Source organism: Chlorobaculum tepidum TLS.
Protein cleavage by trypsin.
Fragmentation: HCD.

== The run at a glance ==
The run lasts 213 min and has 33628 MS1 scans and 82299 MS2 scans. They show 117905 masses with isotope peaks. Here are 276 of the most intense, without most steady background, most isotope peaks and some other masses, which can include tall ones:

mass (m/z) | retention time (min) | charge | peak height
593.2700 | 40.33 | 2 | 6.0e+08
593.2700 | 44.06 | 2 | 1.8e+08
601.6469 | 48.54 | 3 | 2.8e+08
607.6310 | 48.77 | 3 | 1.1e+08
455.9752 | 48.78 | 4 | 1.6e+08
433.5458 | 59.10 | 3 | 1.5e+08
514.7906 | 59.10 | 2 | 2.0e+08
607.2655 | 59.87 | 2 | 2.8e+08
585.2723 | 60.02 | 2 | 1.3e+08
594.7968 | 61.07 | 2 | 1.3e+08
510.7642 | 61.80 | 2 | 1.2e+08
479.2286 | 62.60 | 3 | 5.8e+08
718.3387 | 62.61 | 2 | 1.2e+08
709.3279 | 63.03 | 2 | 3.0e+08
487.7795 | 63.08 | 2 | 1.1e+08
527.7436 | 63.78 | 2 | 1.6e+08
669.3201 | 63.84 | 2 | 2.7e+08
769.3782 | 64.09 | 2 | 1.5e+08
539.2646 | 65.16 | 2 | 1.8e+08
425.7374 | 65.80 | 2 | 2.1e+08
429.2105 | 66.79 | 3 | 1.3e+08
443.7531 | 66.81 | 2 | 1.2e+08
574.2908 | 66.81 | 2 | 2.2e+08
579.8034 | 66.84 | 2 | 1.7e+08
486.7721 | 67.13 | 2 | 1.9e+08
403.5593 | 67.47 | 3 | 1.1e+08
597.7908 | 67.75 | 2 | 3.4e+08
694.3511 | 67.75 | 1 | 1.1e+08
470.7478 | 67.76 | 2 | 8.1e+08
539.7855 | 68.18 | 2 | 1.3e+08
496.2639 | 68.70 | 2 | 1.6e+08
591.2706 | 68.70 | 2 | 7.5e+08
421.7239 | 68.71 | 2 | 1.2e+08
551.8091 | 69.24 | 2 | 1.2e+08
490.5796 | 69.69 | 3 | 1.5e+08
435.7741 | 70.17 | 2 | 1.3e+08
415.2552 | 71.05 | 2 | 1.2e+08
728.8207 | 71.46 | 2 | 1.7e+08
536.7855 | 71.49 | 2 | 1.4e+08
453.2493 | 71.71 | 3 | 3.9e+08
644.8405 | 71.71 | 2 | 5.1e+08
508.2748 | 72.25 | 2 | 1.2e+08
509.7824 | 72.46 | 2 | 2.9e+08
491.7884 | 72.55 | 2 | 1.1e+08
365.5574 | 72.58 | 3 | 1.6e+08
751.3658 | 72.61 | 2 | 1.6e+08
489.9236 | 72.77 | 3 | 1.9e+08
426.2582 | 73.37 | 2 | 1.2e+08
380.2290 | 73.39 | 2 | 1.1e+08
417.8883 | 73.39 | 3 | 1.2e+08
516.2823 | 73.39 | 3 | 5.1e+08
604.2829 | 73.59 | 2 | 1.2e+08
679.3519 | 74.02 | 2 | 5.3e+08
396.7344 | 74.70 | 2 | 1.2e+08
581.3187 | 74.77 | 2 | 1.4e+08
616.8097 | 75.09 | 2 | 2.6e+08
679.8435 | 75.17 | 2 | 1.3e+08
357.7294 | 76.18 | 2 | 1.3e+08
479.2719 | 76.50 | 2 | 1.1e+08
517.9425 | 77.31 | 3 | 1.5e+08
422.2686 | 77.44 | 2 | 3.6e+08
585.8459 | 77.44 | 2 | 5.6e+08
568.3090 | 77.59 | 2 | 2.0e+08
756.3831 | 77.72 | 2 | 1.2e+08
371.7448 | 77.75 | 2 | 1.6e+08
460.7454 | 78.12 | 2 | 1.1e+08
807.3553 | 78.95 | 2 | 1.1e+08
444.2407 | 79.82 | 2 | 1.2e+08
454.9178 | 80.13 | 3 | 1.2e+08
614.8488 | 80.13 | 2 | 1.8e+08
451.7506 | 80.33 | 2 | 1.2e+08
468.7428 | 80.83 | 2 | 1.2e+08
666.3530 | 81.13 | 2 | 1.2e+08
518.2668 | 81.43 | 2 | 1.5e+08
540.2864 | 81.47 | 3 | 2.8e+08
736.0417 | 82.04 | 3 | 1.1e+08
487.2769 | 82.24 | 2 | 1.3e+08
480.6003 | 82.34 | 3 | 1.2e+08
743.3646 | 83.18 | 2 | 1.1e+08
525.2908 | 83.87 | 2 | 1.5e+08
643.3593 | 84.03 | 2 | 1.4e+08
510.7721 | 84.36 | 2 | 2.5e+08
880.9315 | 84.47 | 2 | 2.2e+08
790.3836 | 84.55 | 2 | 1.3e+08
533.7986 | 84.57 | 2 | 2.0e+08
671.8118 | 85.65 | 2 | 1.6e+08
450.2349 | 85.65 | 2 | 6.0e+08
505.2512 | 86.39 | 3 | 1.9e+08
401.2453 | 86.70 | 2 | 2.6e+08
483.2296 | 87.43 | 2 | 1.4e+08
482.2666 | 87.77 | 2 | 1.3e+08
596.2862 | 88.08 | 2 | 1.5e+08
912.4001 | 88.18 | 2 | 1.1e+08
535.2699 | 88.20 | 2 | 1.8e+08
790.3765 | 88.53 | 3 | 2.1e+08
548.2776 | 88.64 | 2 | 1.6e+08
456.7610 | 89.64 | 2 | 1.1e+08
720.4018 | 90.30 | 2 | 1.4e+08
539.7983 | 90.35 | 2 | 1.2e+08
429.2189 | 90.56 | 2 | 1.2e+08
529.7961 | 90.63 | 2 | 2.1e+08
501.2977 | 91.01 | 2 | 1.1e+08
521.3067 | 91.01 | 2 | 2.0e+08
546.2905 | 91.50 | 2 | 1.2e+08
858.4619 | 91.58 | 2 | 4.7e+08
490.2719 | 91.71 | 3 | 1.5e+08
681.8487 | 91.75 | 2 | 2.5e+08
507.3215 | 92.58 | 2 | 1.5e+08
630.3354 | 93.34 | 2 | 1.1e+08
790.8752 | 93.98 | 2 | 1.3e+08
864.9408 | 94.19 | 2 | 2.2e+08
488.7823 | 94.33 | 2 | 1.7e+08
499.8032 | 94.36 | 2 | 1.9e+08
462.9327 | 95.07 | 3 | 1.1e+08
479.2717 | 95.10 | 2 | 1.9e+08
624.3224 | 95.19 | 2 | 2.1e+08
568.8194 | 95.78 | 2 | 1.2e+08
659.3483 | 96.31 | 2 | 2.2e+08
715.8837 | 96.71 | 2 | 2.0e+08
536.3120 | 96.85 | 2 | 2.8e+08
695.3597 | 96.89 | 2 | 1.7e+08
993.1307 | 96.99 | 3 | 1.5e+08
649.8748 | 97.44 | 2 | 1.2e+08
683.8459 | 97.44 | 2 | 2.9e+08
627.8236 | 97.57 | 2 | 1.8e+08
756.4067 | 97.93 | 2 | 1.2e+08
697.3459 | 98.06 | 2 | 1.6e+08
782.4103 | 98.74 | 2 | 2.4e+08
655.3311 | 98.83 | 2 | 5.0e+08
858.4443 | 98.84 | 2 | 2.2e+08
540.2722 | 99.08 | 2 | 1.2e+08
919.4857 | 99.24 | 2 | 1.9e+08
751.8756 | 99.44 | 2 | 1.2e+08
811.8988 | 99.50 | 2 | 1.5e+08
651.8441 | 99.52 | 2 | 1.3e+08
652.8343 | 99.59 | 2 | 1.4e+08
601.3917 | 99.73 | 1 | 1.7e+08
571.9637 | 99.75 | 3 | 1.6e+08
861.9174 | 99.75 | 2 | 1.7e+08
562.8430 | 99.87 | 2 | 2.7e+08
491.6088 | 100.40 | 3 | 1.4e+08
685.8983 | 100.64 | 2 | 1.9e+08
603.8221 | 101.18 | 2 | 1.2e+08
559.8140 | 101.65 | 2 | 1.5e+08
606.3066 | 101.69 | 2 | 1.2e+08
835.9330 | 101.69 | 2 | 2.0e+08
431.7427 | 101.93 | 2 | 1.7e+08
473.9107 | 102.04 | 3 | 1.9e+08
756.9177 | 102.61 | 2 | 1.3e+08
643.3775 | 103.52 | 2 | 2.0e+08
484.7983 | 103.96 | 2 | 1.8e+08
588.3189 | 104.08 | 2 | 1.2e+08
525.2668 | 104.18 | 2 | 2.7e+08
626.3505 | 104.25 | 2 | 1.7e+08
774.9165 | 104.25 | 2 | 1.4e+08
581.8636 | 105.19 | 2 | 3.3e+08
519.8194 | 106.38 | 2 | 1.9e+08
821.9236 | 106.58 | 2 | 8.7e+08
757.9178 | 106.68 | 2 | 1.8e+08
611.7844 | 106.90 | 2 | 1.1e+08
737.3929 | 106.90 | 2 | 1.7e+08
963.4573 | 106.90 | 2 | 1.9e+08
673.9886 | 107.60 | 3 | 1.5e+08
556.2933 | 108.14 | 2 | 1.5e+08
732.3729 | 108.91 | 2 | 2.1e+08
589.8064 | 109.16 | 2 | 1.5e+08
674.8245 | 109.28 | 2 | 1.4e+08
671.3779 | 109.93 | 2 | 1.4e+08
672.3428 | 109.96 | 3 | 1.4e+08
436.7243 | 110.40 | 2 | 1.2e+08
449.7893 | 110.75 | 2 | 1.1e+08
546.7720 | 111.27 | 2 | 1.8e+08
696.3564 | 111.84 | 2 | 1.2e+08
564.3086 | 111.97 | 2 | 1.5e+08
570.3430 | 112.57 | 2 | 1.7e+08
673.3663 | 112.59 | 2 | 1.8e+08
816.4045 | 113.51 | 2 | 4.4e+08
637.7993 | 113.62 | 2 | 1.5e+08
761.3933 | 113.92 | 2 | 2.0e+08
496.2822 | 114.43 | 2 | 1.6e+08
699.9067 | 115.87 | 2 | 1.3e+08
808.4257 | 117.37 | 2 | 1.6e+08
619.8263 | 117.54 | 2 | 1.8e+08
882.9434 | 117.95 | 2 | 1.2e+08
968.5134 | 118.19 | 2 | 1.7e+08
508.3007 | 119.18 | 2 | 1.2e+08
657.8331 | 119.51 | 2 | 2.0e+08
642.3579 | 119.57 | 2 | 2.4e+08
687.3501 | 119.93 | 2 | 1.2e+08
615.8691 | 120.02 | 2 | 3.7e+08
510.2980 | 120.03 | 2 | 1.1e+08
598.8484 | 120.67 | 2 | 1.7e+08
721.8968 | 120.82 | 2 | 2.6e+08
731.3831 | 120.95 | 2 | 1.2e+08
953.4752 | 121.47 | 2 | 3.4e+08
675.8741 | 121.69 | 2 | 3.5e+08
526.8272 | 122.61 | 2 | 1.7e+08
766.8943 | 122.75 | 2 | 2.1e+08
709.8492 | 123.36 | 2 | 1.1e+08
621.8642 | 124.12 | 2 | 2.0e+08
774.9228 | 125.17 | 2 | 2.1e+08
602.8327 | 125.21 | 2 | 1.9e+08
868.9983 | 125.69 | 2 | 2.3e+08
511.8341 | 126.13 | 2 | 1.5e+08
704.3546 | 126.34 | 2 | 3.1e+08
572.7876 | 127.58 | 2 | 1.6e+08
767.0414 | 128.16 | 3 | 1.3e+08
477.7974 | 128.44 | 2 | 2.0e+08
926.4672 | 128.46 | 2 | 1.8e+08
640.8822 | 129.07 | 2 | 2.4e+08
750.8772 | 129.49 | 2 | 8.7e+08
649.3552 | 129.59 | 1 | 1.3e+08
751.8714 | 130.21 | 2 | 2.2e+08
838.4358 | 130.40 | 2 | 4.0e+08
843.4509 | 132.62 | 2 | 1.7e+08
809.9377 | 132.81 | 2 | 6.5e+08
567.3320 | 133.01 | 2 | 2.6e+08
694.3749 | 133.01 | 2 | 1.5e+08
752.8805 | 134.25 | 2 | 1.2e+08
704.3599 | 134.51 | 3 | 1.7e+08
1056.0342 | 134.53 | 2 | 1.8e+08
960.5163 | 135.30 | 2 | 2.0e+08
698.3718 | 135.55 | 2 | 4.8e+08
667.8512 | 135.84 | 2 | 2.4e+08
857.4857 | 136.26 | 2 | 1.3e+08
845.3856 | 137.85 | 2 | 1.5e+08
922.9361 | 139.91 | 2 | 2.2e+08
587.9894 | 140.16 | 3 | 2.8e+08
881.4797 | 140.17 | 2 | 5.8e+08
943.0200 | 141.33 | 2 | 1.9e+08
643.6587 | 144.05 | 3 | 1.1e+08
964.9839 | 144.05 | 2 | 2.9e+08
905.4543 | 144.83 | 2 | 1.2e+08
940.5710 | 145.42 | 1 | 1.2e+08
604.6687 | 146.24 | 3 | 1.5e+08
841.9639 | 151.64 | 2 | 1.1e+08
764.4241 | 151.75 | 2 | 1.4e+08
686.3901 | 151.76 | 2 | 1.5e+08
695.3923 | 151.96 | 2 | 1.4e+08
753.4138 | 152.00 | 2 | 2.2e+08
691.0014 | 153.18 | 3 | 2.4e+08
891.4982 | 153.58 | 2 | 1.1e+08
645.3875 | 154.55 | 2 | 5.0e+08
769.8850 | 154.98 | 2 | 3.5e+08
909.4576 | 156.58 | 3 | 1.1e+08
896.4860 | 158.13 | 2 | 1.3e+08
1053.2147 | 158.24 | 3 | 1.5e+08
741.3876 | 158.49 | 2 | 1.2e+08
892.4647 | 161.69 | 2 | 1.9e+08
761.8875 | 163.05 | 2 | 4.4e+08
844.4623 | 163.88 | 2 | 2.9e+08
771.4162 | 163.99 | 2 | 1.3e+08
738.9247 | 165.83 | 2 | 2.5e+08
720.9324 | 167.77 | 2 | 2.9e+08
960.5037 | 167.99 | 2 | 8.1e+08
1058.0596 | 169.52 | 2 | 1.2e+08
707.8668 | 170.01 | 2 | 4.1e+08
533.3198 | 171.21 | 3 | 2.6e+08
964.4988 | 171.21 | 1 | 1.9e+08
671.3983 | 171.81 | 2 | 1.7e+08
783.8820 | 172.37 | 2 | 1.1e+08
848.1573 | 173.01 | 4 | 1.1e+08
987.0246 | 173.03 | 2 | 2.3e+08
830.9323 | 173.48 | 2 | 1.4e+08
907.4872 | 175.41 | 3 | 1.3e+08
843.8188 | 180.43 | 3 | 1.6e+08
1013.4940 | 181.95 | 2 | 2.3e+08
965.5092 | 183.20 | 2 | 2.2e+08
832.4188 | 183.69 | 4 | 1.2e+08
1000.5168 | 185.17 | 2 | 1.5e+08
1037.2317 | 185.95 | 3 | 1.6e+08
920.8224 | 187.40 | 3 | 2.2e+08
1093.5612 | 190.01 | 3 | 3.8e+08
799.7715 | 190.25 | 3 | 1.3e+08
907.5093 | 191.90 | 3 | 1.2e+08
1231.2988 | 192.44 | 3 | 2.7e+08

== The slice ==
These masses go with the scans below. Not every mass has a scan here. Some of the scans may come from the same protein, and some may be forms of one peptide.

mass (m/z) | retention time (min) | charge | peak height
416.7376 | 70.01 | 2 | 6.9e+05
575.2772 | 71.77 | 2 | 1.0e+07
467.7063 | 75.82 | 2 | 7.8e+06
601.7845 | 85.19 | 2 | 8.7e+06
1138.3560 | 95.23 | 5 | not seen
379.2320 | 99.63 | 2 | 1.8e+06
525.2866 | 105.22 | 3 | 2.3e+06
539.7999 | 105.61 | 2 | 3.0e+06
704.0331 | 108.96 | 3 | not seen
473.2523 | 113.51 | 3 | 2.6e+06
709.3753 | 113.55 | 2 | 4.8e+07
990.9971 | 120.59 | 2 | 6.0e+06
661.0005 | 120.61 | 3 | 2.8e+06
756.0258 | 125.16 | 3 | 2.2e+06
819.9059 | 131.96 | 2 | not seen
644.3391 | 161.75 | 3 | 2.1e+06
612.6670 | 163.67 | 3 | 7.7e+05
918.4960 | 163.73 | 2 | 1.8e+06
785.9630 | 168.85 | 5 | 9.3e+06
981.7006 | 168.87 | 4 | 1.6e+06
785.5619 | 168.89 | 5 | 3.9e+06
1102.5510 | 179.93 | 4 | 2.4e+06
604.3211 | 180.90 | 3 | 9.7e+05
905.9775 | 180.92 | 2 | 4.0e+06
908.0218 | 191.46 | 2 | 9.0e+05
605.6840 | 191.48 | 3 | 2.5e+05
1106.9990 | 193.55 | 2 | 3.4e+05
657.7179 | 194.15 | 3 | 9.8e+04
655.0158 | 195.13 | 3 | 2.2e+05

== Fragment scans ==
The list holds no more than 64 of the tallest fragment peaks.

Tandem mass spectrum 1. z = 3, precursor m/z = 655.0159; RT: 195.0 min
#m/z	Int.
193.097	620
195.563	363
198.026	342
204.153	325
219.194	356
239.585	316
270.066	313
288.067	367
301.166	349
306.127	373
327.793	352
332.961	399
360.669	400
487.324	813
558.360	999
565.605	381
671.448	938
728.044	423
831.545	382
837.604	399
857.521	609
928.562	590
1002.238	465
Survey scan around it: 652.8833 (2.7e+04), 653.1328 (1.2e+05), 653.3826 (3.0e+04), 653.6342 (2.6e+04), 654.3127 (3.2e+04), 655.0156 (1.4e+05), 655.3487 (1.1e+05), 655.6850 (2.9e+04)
Likeliest peptide: GYPVFAEEAAAWLAGLGLK
Conf.: very likely, 90%
From: Cyclase family protein (CT2269, Q8KA98)
Peak labels: 193.097 (a2), 487.324 (y5), 558.360 (y6), 671.448 (y7), 857.521 (y8), 928.562 (y9)

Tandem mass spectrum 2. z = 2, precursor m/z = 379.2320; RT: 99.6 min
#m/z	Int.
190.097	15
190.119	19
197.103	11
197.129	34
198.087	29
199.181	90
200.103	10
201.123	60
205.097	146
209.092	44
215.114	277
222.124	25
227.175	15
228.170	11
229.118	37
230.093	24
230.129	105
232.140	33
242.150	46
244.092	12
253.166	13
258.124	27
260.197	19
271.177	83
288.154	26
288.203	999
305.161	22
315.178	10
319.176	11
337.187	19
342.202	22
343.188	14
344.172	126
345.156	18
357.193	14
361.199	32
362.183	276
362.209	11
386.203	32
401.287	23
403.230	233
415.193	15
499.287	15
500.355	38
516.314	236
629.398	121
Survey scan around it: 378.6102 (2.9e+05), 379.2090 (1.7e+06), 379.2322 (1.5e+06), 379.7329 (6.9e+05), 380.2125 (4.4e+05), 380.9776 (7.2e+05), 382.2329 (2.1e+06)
Likeliest peptide: GALLDLR
Conf.: very likely, 95%
From: Cyclase family protein (CT2269, Q8KA98)
Peak labels: 199.181 (LL-CO internal), 201.123 (LD-CO internal), 227.175 (LL internal), 229.118 (LD internal), 242.150 (b3), 271.177 (y2-NH3), 288.203 (y2), 342.202 (LLD internal), 386.203 (y3-NH3), 403.230 (y3), 499.287 (y4-NH3), 516.314 (y4), 629.398 (y5)

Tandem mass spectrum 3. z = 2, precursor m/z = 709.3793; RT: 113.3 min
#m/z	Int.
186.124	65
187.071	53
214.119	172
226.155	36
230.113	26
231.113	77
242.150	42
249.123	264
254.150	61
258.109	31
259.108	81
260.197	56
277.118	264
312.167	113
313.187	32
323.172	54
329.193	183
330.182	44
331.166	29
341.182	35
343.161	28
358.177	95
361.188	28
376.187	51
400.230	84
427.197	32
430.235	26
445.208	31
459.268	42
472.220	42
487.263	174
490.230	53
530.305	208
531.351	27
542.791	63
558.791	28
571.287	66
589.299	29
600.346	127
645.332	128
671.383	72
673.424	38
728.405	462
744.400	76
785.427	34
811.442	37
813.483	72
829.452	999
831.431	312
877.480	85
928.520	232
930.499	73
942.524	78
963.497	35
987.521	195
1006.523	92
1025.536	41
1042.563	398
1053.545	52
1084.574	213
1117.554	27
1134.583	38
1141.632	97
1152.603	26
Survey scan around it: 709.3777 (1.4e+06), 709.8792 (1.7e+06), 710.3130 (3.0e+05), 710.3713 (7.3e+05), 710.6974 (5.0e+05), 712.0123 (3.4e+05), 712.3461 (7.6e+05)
Likeliest peptide: EFVNVTGALSAPGR
Conf.: very likely, 90%
From: DUF1207 domain-containing protein (CT1801, Q8KBI6)
Peak labels: 186.124 (VN-CO internal), 214.119 (VN internal), 230.113 (TGA internal), 242.150 (GAL internal), 249.123 (a2), 259.108 (b2-H2O), 277.118 (b2), 312.167 (y3-NH3), 313.187 (VNV internal), 329.193 (y3), 358.177 (b3-H2O), 361.188 (FVN internal), 376.187 (b3), 400.230 (y4), 472.220 (b4-H2O), 487.263 (y5), 490.230 (b4), 571.287 (b5-H2O), 589.299 (b5), 600.346 (y6), 671.383 (y7), 728.405 (y8), 811.442 (y9-H2O), 829.452 (y9), 928.520 (y10), 1025.536 (y11-NH3), 1042.563 (y11), 1141.632 (y12)
Likely interfering peptide: LGLQEGM(ox)AASAIIK (2+), giving 260.197 (y2), 531.351 (y5), 673.424 (y7), 877.480 (y9), 1006.523 (y10), 1134.583 (y11)

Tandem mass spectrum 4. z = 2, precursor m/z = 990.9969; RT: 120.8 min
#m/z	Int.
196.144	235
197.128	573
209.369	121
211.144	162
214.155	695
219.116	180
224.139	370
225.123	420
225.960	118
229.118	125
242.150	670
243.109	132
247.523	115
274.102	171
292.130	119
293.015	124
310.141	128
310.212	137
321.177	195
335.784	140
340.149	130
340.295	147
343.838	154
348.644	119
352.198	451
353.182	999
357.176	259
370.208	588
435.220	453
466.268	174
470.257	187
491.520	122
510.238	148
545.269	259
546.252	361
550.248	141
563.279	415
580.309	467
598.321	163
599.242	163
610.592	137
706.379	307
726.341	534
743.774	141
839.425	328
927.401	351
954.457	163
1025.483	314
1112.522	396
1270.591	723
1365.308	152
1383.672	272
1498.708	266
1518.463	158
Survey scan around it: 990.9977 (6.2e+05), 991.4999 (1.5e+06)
Likeliest peptide: QLQLDIGTSADLYQNSSK
Conf.: near certain, 99%
From: DUF1207 domain-containing protein (CT1801, Q8KBI6)
Peak labels: 214.155 (a2), 224.139 (b2-H2O), 225.123 (b2-NH3), 229.118 (LD internal), 242.150 (b2), 243.109 (QN internal), 274.102 (SAD internal), 292.130 (YQ internal), 321.177 (y3), 352.198 (b3-H2O), 353.182 (b3-NH3), 357.176 (QLD internal), 370.208 (b3), 435.220 (y4), 466.268 (b4-NH3), 470.257 (LQLD internal), 545.269 (y5-H2O), 546.252 (y5-NH3), 563.279 (y5), 580.309 (b5-H2O), 598.321 (b5), 726.341 (y6), 839.425 (y7), 954.457 (y8), 1025.483 (y9), 1112.522 (y10), 1270.591 (y12), 1383.672 (y13), 1498.708 (y14)

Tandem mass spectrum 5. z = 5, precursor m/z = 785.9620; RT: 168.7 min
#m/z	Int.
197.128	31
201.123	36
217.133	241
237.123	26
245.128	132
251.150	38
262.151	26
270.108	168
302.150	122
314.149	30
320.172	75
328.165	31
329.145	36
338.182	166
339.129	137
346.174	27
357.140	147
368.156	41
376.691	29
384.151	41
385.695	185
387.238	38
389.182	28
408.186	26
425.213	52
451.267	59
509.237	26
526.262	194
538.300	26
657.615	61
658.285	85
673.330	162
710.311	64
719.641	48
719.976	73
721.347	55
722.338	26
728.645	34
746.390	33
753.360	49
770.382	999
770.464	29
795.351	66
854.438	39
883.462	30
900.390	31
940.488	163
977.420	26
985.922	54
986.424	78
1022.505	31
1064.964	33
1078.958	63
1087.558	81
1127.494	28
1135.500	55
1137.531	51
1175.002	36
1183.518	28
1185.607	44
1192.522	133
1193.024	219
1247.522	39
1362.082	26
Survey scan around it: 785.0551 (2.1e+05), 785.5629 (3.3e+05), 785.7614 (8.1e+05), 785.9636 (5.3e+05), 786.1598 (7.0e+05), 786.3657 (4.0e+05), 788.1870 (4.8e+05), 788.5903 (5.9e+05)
Likeliest peptide: LSHISAHFEDGHTDDHGNWLNPGDSPFGIPFTYSR picked at isotope +2
Conf.: very likely, 95%
From: DUF1207 domain-containing protein (CT1801, Q8KBI6)
Peak labels: 201.123 (b2), 217.133 (b4-H2O^2), 245.128 (y2-NH3), 251.150 (HI internal), 262.151 (y2), 270.108 (PGD internal), 302.150 (PFG internal), 320.172 (b3-H2O), 328.165 (y5-H2O^2), 338.182 (b3), 346.174 (PFT internal), 357.140 (PGDS internal), 376.691 (y6-H2O^2), 384.151 (NPGD internal), 385.695 (y6^2), 389.182 (SPFG internal), 408.186 (y3-NH3), 425.213 (y3), 451.267 (b4), 509.237 (y4-NH3), 526.262 (y4), 538.300 (b5), 657.615 (b18^3), 673.330 (y5), 719.641 (b19^3), 719.976 (b19^3 iso1), 746.390 (b7), 753.360 (y6-NH3), 770.382 (y6), 795.351 (b21^3), 883.462 (y7), 900.390 (b16^2), 940.488 (y8), 985.922 (b18^2), 986.424 (b18^2 iso1), 1022.505 (b9), 1078.958 (b19^2), 1087.558 (y9), 1135.500 (b20^2), 1137.531 (b10), 1183.518 (b21-H2O^2), 1192.522 (b21^2), 1193.024 (b21^2 iso1), 1362.082 (b25-NH3^2)

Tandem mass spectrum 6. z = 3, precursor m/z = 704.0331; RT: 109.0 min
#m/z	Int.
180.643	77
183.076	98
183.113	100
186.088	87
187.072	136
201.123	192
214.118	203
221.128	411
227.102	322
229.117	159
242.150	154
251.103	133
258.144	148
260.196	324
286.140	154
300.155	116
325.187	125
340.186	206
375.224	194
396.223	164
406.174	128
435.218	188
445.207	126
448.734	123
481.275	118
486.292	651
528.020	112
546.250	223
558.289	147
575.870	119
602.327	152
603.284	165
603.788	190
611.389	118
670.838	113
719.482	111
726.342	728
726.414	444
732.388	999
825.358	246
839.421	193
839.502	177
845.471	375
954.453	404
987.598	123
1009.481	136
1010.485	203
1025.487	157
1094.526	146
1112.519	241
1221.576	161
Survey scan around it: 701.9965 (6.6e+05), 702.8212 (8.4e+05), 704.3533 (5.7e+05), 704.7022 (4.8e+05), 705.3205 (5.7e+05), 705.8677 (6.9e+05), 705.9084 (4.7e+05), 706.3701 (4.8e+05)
Likeliest peptide: KQLQLDIGTSADLYQNSSK picked at isotope +1
Conf.: near certain, 99%
From: DUF1207 domain-containing protein (CT1801, Q8KBI6)
Peak labels: 286.140 (DIG internal), 300.155 (ADL internal), 406.174 (YQN internal), 435.218 (y4), 481.275 (b4-NH3), 546.250 (y5-NH3), 611.389 (b5), 726.342 (y6), 726.414 (b6), 839.421 (y7), 839.502 (b7), 954.453 (y8), 1025.487 (y9), 1094.526 (y10-H2O), 1112.519 (y10)

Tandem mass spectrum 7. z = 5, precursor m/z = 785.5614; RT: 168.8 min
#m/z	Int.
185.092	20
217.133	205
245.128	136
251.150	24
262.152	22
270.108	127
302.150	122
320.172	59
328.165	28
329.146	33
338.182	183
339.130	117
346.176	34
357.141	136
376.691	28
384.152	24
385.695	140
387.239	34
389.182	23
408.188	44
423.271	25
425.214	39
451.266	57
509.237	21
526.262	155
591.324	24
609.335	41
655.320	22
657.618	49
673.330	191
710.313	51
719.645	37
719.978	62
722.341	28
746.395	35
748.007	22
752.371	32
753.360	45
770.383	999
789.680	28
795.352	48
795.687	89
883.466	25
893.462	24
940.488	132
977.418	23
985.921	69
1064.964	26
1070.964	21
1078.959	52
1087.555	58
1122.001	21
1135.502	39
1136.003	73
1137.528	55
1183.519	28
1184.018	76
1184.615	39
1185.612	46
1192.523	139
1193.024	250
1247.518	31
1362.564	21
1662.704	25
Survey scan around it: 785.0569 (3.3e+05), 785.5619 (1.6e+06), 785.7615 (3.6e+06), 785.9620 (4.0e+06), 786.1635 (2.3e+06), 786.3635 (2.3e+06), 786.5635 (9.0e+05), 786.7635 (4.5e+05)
Likeliest peptide: LSHISAHFEDGHTDDHGNWLNPGDSPFGIPFTYSR
Conf.: near certain, 99%
From: DUF1207 domain-containing protein (CT1801, Q8KBI6)
Peak labels: 185.092 (SP internal), 217.133 (b4-H2O^2), 245.128 (PF internal), 251.150 (HI internal), 262.152 (y2), 270.108 (PGD internal), 302.150 (PFG internal), 320.172 (b3-H2O), 328.165 (y5-H2O^2), 338.182 (b3), 346.176 (PFT internal), 357.141 (PGDS internal), 376.691 (y6-H2O^2), 384.152 (NPGD internal), 385.695 (y6^2), 389.182 (SPFG internal), 408.188 (y3-NH3), 423.271 (a4), 425.214 (y3), 451.266 (b4), 509.237 (y4-NH3), 526.262 (y4), 591.324 (b6-H2O), 609.335 (b6), 655.320 (y5-H2O), 657.618 (b18^3), 673.330 (y5), 719.645 (b19^3), 719.978 (b19^3 iso1), 746.395 (b7), 752.371 (y6-H2O), 753.360 (y6-NH3), 770.383 (y6), 795.352 (b21^3), 795.687 (b21^3 iso1), 883.466 (y7), 893.462 (b8), 940.488 (y8), 985.921 (b18^2), 1078.959 (b19^2), 1087.555 (y9), 1135.502 (b20^2), 1136.003 (b20^2 iso1), 1137.528 (b10), 1183.519 (b21-H2O^2), 1184.018 (b21-NH3^2), 1184.615 (y10), 1185.612 (y10 iso1), 1192.523 (b21^2), 1193.024 (b21^2 iso1), 1662.704 (b15)

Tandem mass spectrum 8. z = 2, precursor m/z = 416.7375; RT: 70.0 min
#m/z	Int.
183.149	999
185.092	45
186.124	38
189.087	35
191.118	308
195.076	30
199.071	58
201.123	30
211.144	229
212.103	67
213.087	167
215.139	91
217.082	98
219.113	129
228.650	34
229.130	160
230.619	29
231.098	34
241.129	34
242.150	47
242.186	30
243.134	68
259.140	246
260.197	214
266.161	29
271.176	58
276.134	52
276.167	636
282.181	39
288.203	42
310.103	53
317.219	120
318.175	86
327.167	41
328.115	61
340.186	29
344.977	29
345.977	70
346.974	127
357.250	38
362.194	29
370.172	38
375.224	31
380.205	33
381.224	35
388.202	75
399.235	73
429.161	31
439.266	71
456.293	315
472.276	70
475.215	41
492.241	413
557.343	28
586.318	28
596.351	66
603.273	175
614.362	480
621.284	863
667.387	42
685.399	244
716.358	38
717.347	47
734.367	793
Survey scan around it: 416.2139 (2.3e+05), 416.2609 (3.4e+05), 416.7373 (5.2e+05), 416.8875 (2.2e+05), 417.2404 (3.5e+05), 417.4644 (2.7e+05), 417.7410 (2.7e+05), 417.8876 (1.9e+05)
Likeliest peptide: FAGTPALR
Conf.: near certain, 99%
From: Iron-sulfur cluster-binding protein (CT0322, Q8KFK4)
Peak labels: 191.118 (a2), 219.113 (b2), 228.650 (y4^2), 271.176 (y2-NH3), 276.134 (b3), 282.181 (PAL internal), 288.203 (y2), 327.167 (AGTP internal), 439.266 (y4-NH3), 456.293 (y4), 557.343 (y5), 596.351 (y6-H2O), 614.362 (y6), 667.387 (y7-H2O), 685.399 (y7)
Likely interfering peptide: HKNPWNPDIK (3+), giving 260.197 (y2), 266.161 (b2), 375.224 (y3), 380.205 (b3), 472.276 (y4), 586.318 (y5)

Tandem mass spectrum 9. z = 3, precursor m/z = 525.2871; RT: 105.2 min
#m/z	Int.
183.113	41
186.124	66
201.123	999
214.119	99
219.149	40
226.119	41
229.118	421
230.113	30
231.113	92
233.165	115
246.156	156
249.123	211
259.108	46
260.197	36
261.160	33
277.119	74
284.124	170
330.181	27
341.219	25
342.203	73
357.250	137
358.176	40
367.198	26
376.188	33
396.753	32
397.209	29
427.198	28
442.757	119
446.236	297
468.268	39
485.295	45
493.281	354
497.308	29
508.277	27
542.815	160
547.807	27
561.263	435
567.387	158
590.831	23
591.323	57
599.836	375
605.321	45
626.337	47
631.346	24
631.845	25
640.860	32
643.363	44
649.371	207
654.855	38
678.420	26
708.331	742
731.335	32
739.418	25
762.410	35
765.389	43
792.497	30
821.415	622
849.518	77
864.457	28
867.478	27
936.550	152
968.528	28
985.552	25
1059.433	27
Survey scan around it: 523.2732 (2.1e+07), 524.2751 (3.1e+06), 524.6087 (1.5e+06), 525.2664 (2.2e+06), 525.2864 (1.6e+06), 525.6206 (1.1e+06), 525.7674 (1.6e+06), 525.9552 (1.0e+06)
Compared with scan 3, the neutral mass is about 156.10 Da heavier. Recurring here: that scan's b2 and b3. Moved by the same mass: scan 3's y3 to 485.295 (y4 here), y5 to 643.363 (y6 here), y9 to 985.552 (y10 here).
Likeliest peptide: EFVNVTGALSAPGRR
Conf.: near certain, 99%
From: DUF1207 domain-containing protein (CT1801, Q8KBI6)
Peak labels: 226.119 (APG internal), 230.113 (TGA internal), 249.123 (a2), 259.108 (b2-H2O), 277.119 (b2), 358.176 (b3-H2O), 376.188 (b3), 442.757 (y9^2), 468.268 (y4-NH3), 485.295 (y4), 493.281 (y10^2), 542.815 (y11^2), 590.831 (y12-H2O^2), 591.323 (y12-NH3^2), 599.836 (y12^2), 626.337 (y6-NH3), 640.860 (y13-NH3^2), 643.363 (y6), 649.371 (y13^2), 739.418 (y7-NH3), 867.478 (y9-NH3), 968.528 (y10-NH3), 985.552 (y10)
Likely interfering peptide: DILFDAEAR (2+), giving 229.118 (b2), 246.156 (y2), 342.203 (b3), 446.236 (y4), 561.263 (y5), 708.331 (y6), 821.415 (y7)

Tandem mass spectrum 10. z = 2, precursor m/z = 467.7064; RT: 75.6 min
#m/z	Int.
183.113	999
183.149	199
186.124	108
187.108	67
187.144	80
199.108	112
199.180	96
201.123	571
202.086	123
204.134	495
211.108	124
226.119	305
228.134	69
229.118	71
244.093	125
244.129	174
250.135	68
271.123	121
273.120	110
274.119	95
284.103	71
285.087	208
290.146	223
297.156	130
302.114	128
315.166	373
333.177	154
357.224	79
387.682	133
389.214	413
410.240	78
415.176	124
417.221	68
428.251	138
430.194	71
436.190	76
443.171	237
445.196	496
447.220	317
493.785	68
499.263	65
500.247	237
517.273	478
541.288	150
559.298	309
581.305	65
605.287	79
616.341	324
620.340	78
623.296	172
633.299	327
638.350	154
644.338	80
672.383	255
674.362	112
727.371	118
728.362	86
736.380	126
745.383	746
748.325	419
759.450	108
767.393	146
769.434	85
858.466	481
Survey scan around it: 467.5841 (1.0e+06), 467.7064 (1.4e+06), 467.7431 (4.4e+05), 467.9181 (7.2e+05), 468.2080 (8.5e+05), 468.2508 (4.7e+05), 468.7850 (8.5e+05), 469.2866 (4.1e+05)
Likeliest peptide: WDWNEGK
Conf.: near certain, 99%
From: DUF1207 domain-containing protein (CT1801, Q8KBI6)
Peak labels: 186.124 (y2-H2O), 187.108 (y2-NH3), 204.134 (y2), 274.119 (a2), 284.103 (b2-H2O), 302.114 (b2), 315.166 (y3-H2O), 333.177 (y3), 430.194 (y4-NH3), 447.220 (y4), 633.299 (y5), 748.325 (y6)
Likely interfering peptide: EVADKIEVQVDR (3+), giving 229.118 (b2), 290.146 (y2), 389.214 (y3), 517.273 (y4), 616.341 (y5), 745.383 (y6), 858.466 (y7)

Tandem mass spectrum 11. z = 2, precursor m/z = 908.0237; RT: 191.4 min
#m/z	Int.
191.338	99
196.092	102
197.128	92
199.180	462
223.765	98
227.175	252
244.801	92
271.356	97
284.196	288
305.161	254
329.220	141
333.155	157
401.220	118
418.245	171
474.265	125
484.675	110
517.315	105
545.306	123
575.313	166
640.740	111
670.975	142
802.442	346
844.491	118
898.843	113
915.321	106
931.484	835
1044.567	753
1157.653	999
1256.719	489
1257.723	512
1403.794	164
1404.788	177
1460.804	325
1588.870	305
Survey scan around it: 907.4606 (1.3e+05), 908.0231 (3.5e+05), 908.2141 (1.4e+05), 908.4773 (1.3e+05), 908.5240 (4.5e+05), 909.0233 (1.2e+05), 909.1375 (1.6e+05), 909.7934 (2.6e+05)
Likeliest peptide: LLGAGFVLIENLTALDR
Conf.: near certain, 99%
From: Cyclase family protein (CT2269, Q8KA98)
Peak labels: 199.180 (a2), 227.175 (b2), 284.196 (b3), 333.155 (GAGF internal), 474.265 (y4), 575.313 (y5), 802.442 (y7), 931.484 (y8), 1044.567 (y9), 1157.653 (y10), 1256.719 (y11), 1257.723 (y11 iso1), 1403.794 (y12), 1404.788 (y12 iso1), 1460.804 (y13), 1588.870 (y15)

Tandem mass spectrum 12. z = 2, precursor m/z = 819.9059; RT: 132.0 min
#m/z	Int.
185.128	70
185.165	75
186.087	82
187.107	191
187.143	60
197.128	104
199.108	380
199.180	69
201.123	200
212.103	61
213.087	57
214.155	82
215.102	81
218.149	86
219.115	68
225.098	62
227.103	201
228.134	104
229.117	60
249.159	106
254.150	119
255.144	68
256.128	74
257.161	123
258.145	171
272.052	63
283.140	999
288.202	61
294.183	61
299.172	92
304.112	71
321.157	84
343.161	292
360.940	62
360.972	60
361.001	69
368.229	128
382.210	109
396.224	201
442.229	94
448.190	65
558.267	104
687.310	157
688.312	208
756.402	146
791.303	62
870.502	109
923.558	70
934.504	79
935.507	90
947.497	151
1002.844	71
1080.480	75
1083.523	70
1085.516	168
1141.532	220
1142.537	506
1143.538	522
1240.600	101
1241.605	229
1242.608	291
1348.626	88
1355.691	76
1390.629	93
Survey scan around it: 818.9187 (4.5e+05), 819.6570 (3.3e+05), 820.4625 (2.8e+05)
Likeliest peptide: no peptide assigned

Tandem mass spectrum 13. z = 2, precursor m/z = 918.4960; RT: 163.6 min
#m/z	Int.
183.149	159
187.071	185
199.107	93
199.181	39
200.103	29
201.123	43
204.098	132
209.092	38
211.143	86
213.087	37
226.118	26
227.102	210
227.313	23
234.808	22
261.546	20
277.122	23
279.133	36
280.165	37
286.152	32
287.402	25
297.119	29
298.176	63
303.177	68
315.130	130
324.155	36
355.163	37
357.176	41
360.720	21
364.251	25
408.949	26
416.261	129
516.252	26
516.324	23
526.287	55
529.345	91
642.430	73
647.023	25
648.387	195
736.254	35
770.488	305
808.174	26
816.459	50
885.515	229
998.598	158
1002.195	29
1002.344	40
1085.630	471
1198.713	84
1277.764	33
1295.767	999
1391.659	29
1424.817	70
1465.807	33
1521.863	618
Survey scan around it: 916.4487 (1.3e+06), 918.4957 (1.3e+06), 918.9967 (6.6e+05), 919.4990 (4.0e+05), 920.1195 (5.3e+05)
Likeliest peptide: DAQPEPLSLDQLLLQR
Conf.: near certain, 99%
From: Cyclase family protein (CT2269, Q8KA98)
Peak labels: 183.149 (PL-CO internal), 187.071 (b2), 199.107 (PE-CO internal), 200.103 (AQ internal), 201.123 (LS internal), 209.092 (PE-H2O internal), 211.143 (PL internal), 226.118 (QP internal), 227.102 (PE internal), 280.165 (PLS-H2O internal), 286.152 (y2-NH3), 297.119 (b3-H2O), 298.176 (PLS internal), 303.177 (y2), 315.130 (b3), 324.155 (PEP internal), 355.163 (QPE internal), 357.176 (LDQ internal), 416.261 (y3), 526.287 (PLSLD internal), 529.345 (y4), 642.430 (y5), 648.387 (y11^2), 770.488 (y6), 816.459 (y14-H2O^2), 885.515 (y7), 998.598 (y8), 1085.630 (y9), 1198.713 (y10), 1277.764 (y11-H2O), 1295.767 (y11), 1424.817 (y12), 1521.863 (y13)

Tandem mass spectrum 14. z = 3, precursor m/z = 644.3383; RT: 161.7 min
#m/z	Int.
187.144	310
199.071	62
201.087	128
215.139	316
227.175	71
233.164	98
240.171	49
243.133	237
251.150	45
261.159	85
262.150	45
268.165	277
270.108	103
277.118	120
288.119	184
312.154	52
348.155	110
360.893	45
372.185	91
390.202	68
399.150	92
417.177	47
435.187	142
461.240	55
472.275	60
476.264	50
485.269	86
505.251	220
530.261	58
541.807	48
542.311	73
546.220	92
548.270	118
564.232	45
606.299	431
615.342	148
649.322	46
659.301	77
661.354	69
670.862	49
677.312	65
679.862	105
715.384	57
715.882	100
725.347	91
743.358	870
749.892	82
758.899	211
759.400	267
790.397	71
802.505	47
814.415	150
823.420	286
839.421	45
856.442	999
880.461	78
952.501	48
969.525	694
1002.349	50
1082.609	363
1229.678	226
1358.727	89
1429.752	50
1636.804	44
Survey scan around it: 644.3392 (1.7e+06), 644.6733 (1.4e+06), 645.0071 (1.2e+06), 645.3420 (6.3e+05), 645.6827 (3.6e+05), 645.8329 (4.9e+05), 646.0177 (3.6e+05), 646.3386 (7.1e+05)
Likeliest peptide: ATIESAEFLLLHTGWSR
Conf.: near certain, 99%
From: Cyclase family protein (CT2269, Q8KA98)
Peak labels: 187.144 (TI-CO internal), 201.087 (AE internal), 215.139 (TI internal), 227.175 (LL internal), 233.164 (FL-CO internal), 243.133 (IE internal), 251.150 (LH internal), 261.159 (FL internal), 262.150 (y2), 268.165 (b3-H2O), 270.108 (ESA-H2O internal), 277.118 (EF internal), 288.119 (ESA internal), 348.155 (AEF internal), 372.185 (y6^2), 390.202 (EFL internal), 435.187 (SAEF internal), 461.240 (AEFL internal), 476.264 (y8-H2O^2), 485.269 (y8^2), 505.251 (y4), 541.807 (y9^2), 606.299 (y5), 615.342 (y10^2), 670.862 (y11-H2O^2), 679.862 (y11^2), 715.384 (y12^2), 725.347 (y6-H2O), 743.358 (y6), 749.892 (y13-H2O^2), 758.899 (y13^2), 759.400 (y13^2 iso1), 814.415 (y14-H2O^2), 823.420 (y14^2), 839.421 (y7-NH3), 856.442 (y7), 952.501 (y8-NH3), 969.525 (y8), 1082.609 (y9), 1229.678 (y10), 1358.727 (y11), 1429.752 (y12)

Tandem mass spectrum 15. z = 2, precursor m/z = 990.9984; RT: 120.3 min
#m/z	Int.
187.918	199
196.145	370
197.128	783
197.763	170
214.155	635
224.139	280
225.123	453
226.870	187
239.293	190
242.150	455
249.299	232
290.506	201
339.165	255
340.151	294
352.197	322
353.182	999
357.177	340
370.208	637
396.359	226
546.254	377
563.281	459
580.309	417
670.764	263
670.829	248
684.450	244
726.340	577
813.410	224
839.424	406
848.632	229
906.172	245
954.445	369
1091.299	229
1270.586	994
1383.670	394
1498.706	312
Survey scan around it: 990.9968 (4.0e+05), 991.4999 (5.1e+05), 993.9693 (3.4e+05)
Same precursor as scan 4. The peaks in common include scan 4's b3, y5, y6, y7, y8, y12, y13 and y14.
Likeliest peptide: QLQLDIGTSADLYQNSSK
Conf.: near certain, 99%
From: DUF1207 domain-containing protein (CT1801, Q8KBI6)
Peak labels: 214.155 (a2), 224.139 (b2-H2O), 225.123 (b2-NH3), 242.150 (b2), 352.197 (b3-H2O), 353.182 (b3-NH3), 357.177 (QLD internal), 370.208 (b3), 546.254 (y5-NH3), 563.281 (y5), 580.309 (b5-H2O), 726.340 (y6), 839.424 (y7), 954.445 (y8), 1270.586 (y12), 1383.670 (y13), 1498.706 (y14)

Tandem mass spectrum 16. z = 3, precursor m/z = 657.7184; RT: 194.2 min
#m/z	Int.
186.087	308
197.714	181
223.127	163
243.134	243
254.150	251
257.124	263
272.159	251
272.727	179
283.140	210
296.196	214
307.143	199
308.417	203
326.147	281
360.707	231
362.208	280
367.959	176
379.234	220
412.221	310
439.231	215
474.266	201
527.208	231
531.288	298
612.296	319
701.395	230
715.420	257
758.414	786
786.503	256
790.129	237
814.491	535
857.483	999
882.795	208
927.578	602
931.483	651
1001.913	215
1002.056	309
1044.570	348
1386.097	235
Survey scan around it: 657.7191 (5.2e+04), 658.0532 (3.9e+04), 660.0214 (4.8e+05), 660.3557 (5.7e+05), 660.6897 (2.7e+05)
Compared with scan 11, the neutral mass is about 156.10 Da heavier. The peaks in common include scan 11's y4, y8 and y9.
Likeliest peptide: RLLGAGFVLIENLTALDR
Conf.: very likely, 90%
From: Cyclase family protein (CT2269, Q8KA98)
Peak labels: 186.087 (GAG internal), 474.266 (y4), 715.420 (b7), 786.503 (a8), 814.491 (b8), 927.578 (b9), 931.483 (y8), 1044.570 (y9)

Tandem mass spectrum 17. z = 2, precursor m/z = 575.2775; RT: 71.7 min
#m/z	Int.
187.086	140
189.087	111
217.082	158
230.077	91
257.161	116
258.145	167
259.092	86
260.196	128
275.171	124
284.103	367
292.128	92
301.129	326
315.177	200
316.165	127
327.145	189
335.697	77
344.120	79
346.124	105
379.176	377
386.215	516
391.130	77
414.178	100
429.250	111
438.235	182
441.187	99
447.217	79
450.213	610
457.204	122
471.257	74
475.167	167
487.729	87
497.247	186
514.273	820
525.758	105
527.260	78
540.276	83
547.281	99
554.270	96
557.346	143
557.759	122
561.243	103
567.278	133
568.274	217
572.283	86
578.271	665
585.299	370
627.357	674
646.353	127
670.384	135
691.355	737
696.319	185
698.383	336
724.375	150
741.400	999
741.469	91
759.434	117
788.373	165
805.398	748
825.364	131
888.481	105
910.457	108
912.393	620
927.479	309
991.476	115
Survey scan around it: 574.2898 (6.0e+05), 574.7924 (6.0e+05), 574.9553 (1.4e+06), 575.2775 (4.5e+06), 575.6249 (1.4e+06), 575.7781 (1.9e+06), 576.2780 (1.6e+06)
Likeliest peptide: GTWNLQAGM(ox)R
Conf.: near certain, 99%
From: DUF1207 domain-containing protein (CT1801, Q8KBI6)
Peak labels: 315.177 (y3-CH4SO), 327.145 (b3-H2O), 379.176 (y3), 386.215 (y4-CH4SO), 441.187 (b4-H2O), 450.213 (y4), 487.729 (y8-NH3^2), 514.273 (y5-CH4SO), 554.270 (b5-H2O), 561.243 (y5-NH3), 572.283 (b5), 578.271 (y5), 627.357 (y6-CH4SO), 691.355 (y6), 741.400 (y7-CH4SO), 788.373 (y7-NH3), 805.398 (y7), 927.479 (y8-CH4SO), 991.476 (y8)
Likely interfering peptide: LKNDNIISEEEYQK (3+), giving 275.171 (y2), 438.235 (y3), 471.257 (b4), 567.278 (y4), 585.299 (b5), 696.319 (y5), 698.383 (b6), 825.364 (y6), 912.393 (y7)

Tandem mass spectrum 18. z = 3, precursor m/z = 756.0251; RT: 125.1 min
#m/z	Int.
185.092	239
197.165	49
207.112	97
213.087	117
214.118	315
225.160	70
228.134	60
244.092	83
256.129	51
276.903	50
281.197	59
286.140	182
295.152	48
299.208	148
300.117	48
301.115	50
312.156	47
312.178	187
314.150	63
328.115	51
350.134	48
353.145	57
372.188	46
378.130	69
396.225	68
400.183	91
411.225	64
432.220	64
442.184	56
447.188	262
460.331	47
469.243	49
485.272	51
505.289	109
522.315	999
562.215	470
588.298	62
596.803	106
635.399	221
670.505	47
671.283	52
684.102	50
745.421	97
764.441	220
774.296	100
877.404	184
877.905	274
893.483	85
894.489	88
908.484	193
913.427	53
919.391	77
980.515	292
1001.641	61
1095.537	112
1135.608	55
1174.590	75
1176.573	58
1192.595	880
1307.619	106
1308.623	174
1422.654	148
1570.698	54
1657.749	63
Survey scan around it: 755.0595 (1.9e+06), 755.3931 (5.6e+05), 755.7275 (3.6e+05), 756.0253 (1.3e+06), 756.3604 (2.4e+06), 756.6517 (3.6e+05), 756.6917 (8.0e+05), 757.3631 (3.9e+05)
Likeliest peptide: GVGIDAPSFDDPDSEELPIHR
Conf.: near certain, 99%
From: Cyclase family protein (CT2269, Q8KA98)
Peak labels: 185.092 (PS internal), 213.087 (DP internal), 214.118 (b3), 256.129 (APS internal), 286.140 (GID internal), 295.152 (y2-NH3), 300.117 (PDS internal), 312.178 (y2), 328.115 (DDP internal), 350.134 (SFD internal), 378.130 (FDD internal), 447.188 (PSFD internal), 505.289 (y4-NH3), 522.315 (y4), 562.215 (PSFDD internal), 596.803 (y10^2), 635.399 (y5), 671.283 (PDSEEL internal), 764.441 (y6), 877.404 (y15^2), 877.905 (y15^2 iso1), 893.483 (y7), 894.489 (y7 iso1), 980.515 (y8), 1095.537 (y9), 1174.590 (y10-H2O), 1192.595 (y10), 1307.619 (y11), 1422.654 (y12)

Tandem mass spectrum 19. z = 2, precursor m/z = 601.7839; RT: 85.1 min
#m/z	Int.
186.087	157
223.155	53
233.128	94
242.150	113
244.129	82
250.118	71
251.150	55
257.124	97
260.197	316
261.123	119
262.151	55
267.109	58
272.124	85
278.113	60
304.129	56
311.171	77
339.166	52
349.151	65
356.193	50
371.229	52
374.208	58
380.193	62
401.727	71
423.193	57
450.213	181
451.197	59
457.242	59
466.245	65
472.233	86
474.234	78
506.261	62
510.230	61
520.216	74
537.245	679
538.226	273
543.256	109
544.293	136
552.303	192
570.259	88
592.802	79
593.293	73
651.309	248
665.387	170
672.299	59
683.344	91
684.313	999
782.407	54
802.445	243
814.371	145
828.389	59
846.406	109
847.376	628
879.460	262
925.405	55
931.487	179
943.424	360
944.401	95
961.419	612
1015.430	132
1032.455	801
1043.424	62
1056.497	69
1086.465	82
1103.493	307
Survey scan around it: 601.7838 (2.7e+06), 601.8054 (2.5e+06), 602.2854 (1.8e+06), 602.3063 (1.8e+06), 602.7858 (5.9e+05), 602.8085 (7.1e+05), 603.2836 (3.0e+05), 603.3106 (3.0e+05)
Likeliest peptide: VAANYFSGMSR
Conf.: near certain, 99%
From: DUF1207 domain-containing protein (CT1801, Q8KBI6)
Peak labels: 186.087 (AN internal), 242.150 (b3), 250.118 (NY-CO internal), 257.124 (AAN internal), 262.151 (y2), 278.113 (NY internal), 339.166 (b4-NH3), 349.151 (ANY internal), 356.193 (b4), 450.213 (y4), 520.216 (y5-NH3), 537.245 (y5), 684.313 (y6), 847.376 (y7), 944.401 (y8-NH3), 961.419 (y8), 1015.430 (y9-NH3), 1032.455 (y9), 1086.465 (y10-NH3), 1103.493 (y10)

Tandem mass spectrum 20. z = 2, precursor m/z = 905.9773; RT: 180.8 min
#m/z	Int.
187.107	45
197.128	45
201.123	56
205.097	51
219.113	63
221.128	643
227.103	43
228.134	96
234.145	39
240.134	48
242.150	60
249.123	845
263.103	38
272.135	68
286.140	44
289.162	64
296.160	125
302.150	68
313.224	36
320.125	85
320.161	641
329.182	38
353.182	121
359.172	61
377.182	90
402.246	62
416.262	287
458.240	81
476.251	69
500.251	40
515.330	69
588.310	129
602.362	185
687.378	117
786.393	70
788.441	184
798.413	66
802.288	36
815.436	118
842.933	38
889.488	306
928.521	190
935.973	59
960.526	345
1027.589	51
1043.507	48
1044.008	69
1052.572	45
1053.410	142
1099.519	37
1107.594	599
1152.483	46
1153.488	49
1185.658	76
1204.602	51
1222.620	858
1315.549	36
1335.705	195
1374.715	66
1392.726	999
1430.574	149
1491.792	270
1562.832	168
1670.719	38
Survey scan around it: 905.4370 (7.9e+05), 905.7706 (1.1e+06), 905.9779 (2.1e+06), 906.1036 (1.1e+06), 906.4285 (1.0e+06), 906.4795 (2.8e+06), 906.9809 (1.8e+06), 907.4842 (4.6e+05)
Likeliest peptide: TFAVGIDFATWSLLNR
Conf.: near certain, 99%
From: DUF1207 domain-containing protein (CT1801, Q8KBI6)
Peak labels: 201.123 (SL internal), 219.113 (FA internal), 221.128 (a2), 228.134 (LN internal), 249.123 (b2), 263.103 (DF internal), 272.135 (y2-NH3), 286.140 (GID internal), 289.162 (y2), 302.150 (b3-H2O), 320.161 (b3), 359.172 (ATW internal), 402.246 (y3), 458.240 (b5-H2O), 476.251 (b5), 515.330 (y4), 602.362 (y5), 788.441 (y6), 889.488 (y7), 960.526 (y8), 1107.594 (y9), 1204.602 (y10-H2O), 1222.620 (y10), 1335.705 (y11), 1374.715 (y12-H2O), 1392.726 (y12), 1491.792 (y13), 1562.832 (y14)

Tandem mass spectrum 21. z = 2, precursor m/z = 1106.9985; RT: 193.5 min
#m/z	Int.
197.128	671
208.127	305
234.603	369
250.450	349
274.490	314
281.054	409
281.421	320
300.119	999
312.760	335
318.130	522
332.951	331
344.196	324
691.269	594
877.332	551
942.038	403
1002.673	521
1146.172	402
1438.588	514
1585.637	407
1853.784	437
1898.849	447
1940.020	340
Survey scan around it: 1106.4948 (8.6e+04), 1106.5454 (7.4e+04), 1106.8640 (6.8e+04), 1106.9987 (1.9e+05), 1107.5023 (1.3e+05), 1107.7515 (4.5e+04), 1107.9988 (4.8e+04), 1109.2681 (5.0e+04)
Likeliest peptide: unassigned

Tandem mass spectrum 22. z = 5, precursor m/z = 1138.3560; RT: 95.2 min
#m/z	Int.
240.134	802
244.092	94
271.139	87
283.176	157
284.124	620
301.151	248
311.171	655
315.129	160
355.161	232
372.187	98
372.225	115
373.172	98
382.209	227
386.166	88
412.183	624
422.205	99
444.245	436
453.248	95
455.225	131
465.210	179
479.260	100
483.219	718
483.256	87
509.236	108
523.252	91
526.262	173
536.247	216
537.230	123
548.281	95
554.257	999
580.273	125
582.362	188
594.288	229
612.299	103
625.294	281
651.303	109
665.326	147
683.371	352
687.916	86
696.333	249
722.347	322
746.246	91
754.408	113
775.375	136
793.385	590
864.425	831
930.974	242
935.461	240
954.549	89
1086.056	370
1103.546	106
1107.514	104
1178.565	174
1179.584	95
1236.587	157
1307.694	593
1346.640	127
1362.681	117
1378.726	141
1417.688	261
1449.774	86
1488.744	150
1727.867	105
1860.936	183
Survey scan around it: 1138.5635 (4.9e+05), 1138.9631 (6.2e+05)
Likeliest peptide: no confident match

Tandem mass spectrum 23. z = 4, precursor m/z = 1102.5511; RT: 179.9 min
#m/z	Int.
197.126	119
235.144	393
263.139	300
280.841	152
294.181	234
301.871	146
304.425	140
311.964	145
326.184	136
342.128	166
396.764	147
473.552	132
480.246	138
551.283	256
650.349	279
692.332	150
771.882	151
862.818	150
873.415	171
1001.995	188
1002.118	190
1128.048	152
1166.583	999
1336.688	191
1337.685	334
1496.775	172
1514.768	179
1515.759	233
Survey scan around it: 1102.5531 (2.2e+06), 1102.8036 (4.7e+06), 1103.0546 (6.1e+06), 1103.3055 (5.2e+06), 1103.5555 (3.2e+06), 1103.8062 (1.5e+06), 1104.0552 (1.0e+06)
Likeliest peptide: VYLGYQYLYHTLPDEISPSSFQAGVEIGLPANAYVAADFK
Conf.: toss-up, 60%
Not ruled out: none of these - toss-up, 40%
From: DUF1207 domain-containing protein (CT1801, Q8KBI6), if the peptide is right
Peak labels: 235.144 (a2), 263.139 (b2), 294.181 (y2), 342.128 (PDE internal), 480.246 (y4), 551.283 (y5), 650.349 (y6), 692.332 (b11-H2O^2), 1166.583 (y11), 1336.688 (y13), 1514.768 (b12), 1515.759 (b12 iso1)

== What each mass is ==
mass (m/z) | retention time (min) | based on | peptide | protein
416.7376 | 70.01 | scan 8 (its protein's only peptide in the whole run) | FAGTPALR | Iron-sulfur cluster-binding protein (Q8KFK4) (rests on one peptide)
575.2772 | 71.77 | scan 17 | GTWNLQAGM(ox)R | DUF1207 domain-containing protein (Q8KBI6)
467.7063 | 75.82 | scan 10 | WDWNEGK | DUF1207 domain-containing protein (Q8KBI6)
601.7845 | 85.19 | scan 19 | VAANYFSGMSR | DUF1207 domain-containing protein (Q8KBI6)
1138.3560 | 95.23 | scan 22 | unknown | -
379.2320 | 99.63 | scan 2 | GALLDLR | Cyclase family protein (Q8KA98)
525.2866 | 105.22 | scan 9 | EFVNVTGALSAPGRR | DUF1207 domain-containing protein (Q8KBI6)
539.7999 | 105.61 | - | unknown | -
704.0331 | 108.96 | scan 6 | KQLQLDIGTSADLYQNSSK picked at isotope +1 | DUF1207 domain-containing protein (Q8KBI6)
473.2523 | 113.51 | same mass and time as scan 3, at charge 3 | EFVNVTGALSAPGR | DUF1207 domain-containing protein (Q8KBI6)
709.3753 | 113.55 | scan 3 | EFVNVTGALSAPGR | DUF1207 domain-containing protein (Q8KBI6)
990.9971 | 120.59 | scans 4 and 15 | QLQLDIGTSADLYQNSSK | DUF1207 domain-containing protein (Q8KBI6)
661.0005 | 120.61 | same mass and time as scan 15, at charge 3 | QLQLDIGTSADLYQNSSK | DUF1207 domain-containing protein (Q8KBI6)
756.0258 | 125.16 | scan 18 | GVGIDAPSFDDPDSEELPIHR | Cyclase family protein (Q8KA98)
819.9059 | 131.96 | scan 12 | unknown | -
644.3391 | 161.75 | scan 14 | ATIESAEFLLLHTGWSR | Cyclase family protein (Q8KA98)
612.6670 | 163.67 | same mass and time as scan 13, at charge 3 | DAQPEPLSLDQLLLQR | Cyclase family protein (Q8KA98)
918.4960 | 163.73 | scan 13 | DAQPEPLSLDQLLLQR | Cyclase family protein (Q8KA98)
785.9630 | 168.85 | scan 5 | LSHISAHFEDGHTDDHGNWLNPGDSPFGIPFTYSR picked at isotope +2 | DUF1207 domain-containing protein (Q8KBI6)
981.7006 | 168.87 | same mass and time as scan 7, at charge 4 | LSHISAHFEDGHTDDHGNWLNPGDSPFGIPFTYSR | DUF1207 domain-containing protein (Q8KBI6)
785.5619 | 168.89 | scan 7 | LSHISAHFEDGHTDDHGNWLNPGDSPFGIPFTYSR | DUF1207 domain-containing protein (Q8KBI6)
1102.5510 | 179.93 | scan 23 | VYLGYQYLYHTLPDEISPSSFQAGVEIGLPANAYVAADFK (uncertain) | DUF1207 domain-containing protein (Q8KBI6), if the peptide is right
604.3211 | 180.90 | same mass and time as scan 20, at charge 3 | TFAVGIDFATWSLLNR | DUF1207 domain-containing protein (Q8KBI6)
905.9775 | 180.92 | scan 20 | TFAVGIDFATWSLLNR | DUF1207 domain-containing protein (Q8KBI6)
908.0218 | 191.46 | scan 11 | LLGAGFVLIENLTALDR | Cyclase family protein (Q8KA98)
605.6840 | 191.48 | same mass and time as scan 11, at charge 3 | LLGAGFVLIENLTALDR | Cyclase family protein (Q8KA98)
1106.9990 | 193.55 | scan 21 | unknown | -
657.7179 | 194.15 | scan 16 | RLLGAGFVLIENLTALDR | Cyclase family protein (Q8KA98)
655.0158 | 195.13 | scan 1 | GYPVFAEEAAAWLAGLGLK | Cyclase family protein (Q8KA98)

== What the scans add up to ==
- Scans 1, 2, 11, 13, 14, 16 and 18: 7 peptides of Cyclase family protein (CT2269, Q8KA98). These scans cover residues 76-115 and 125-182 of its 220 residues.
- Scans 3, 4, 5, 6, 7, 9, 10, 15, 17, 19 and 20: 9 peptides of DUF1207 domain-containing protein (CT1801, Q8KBI6). These scans cover residues 60-94, 135-184, 229-235, 241-250 and 261-271 of its 291 residues. Scan 23 may belong here too.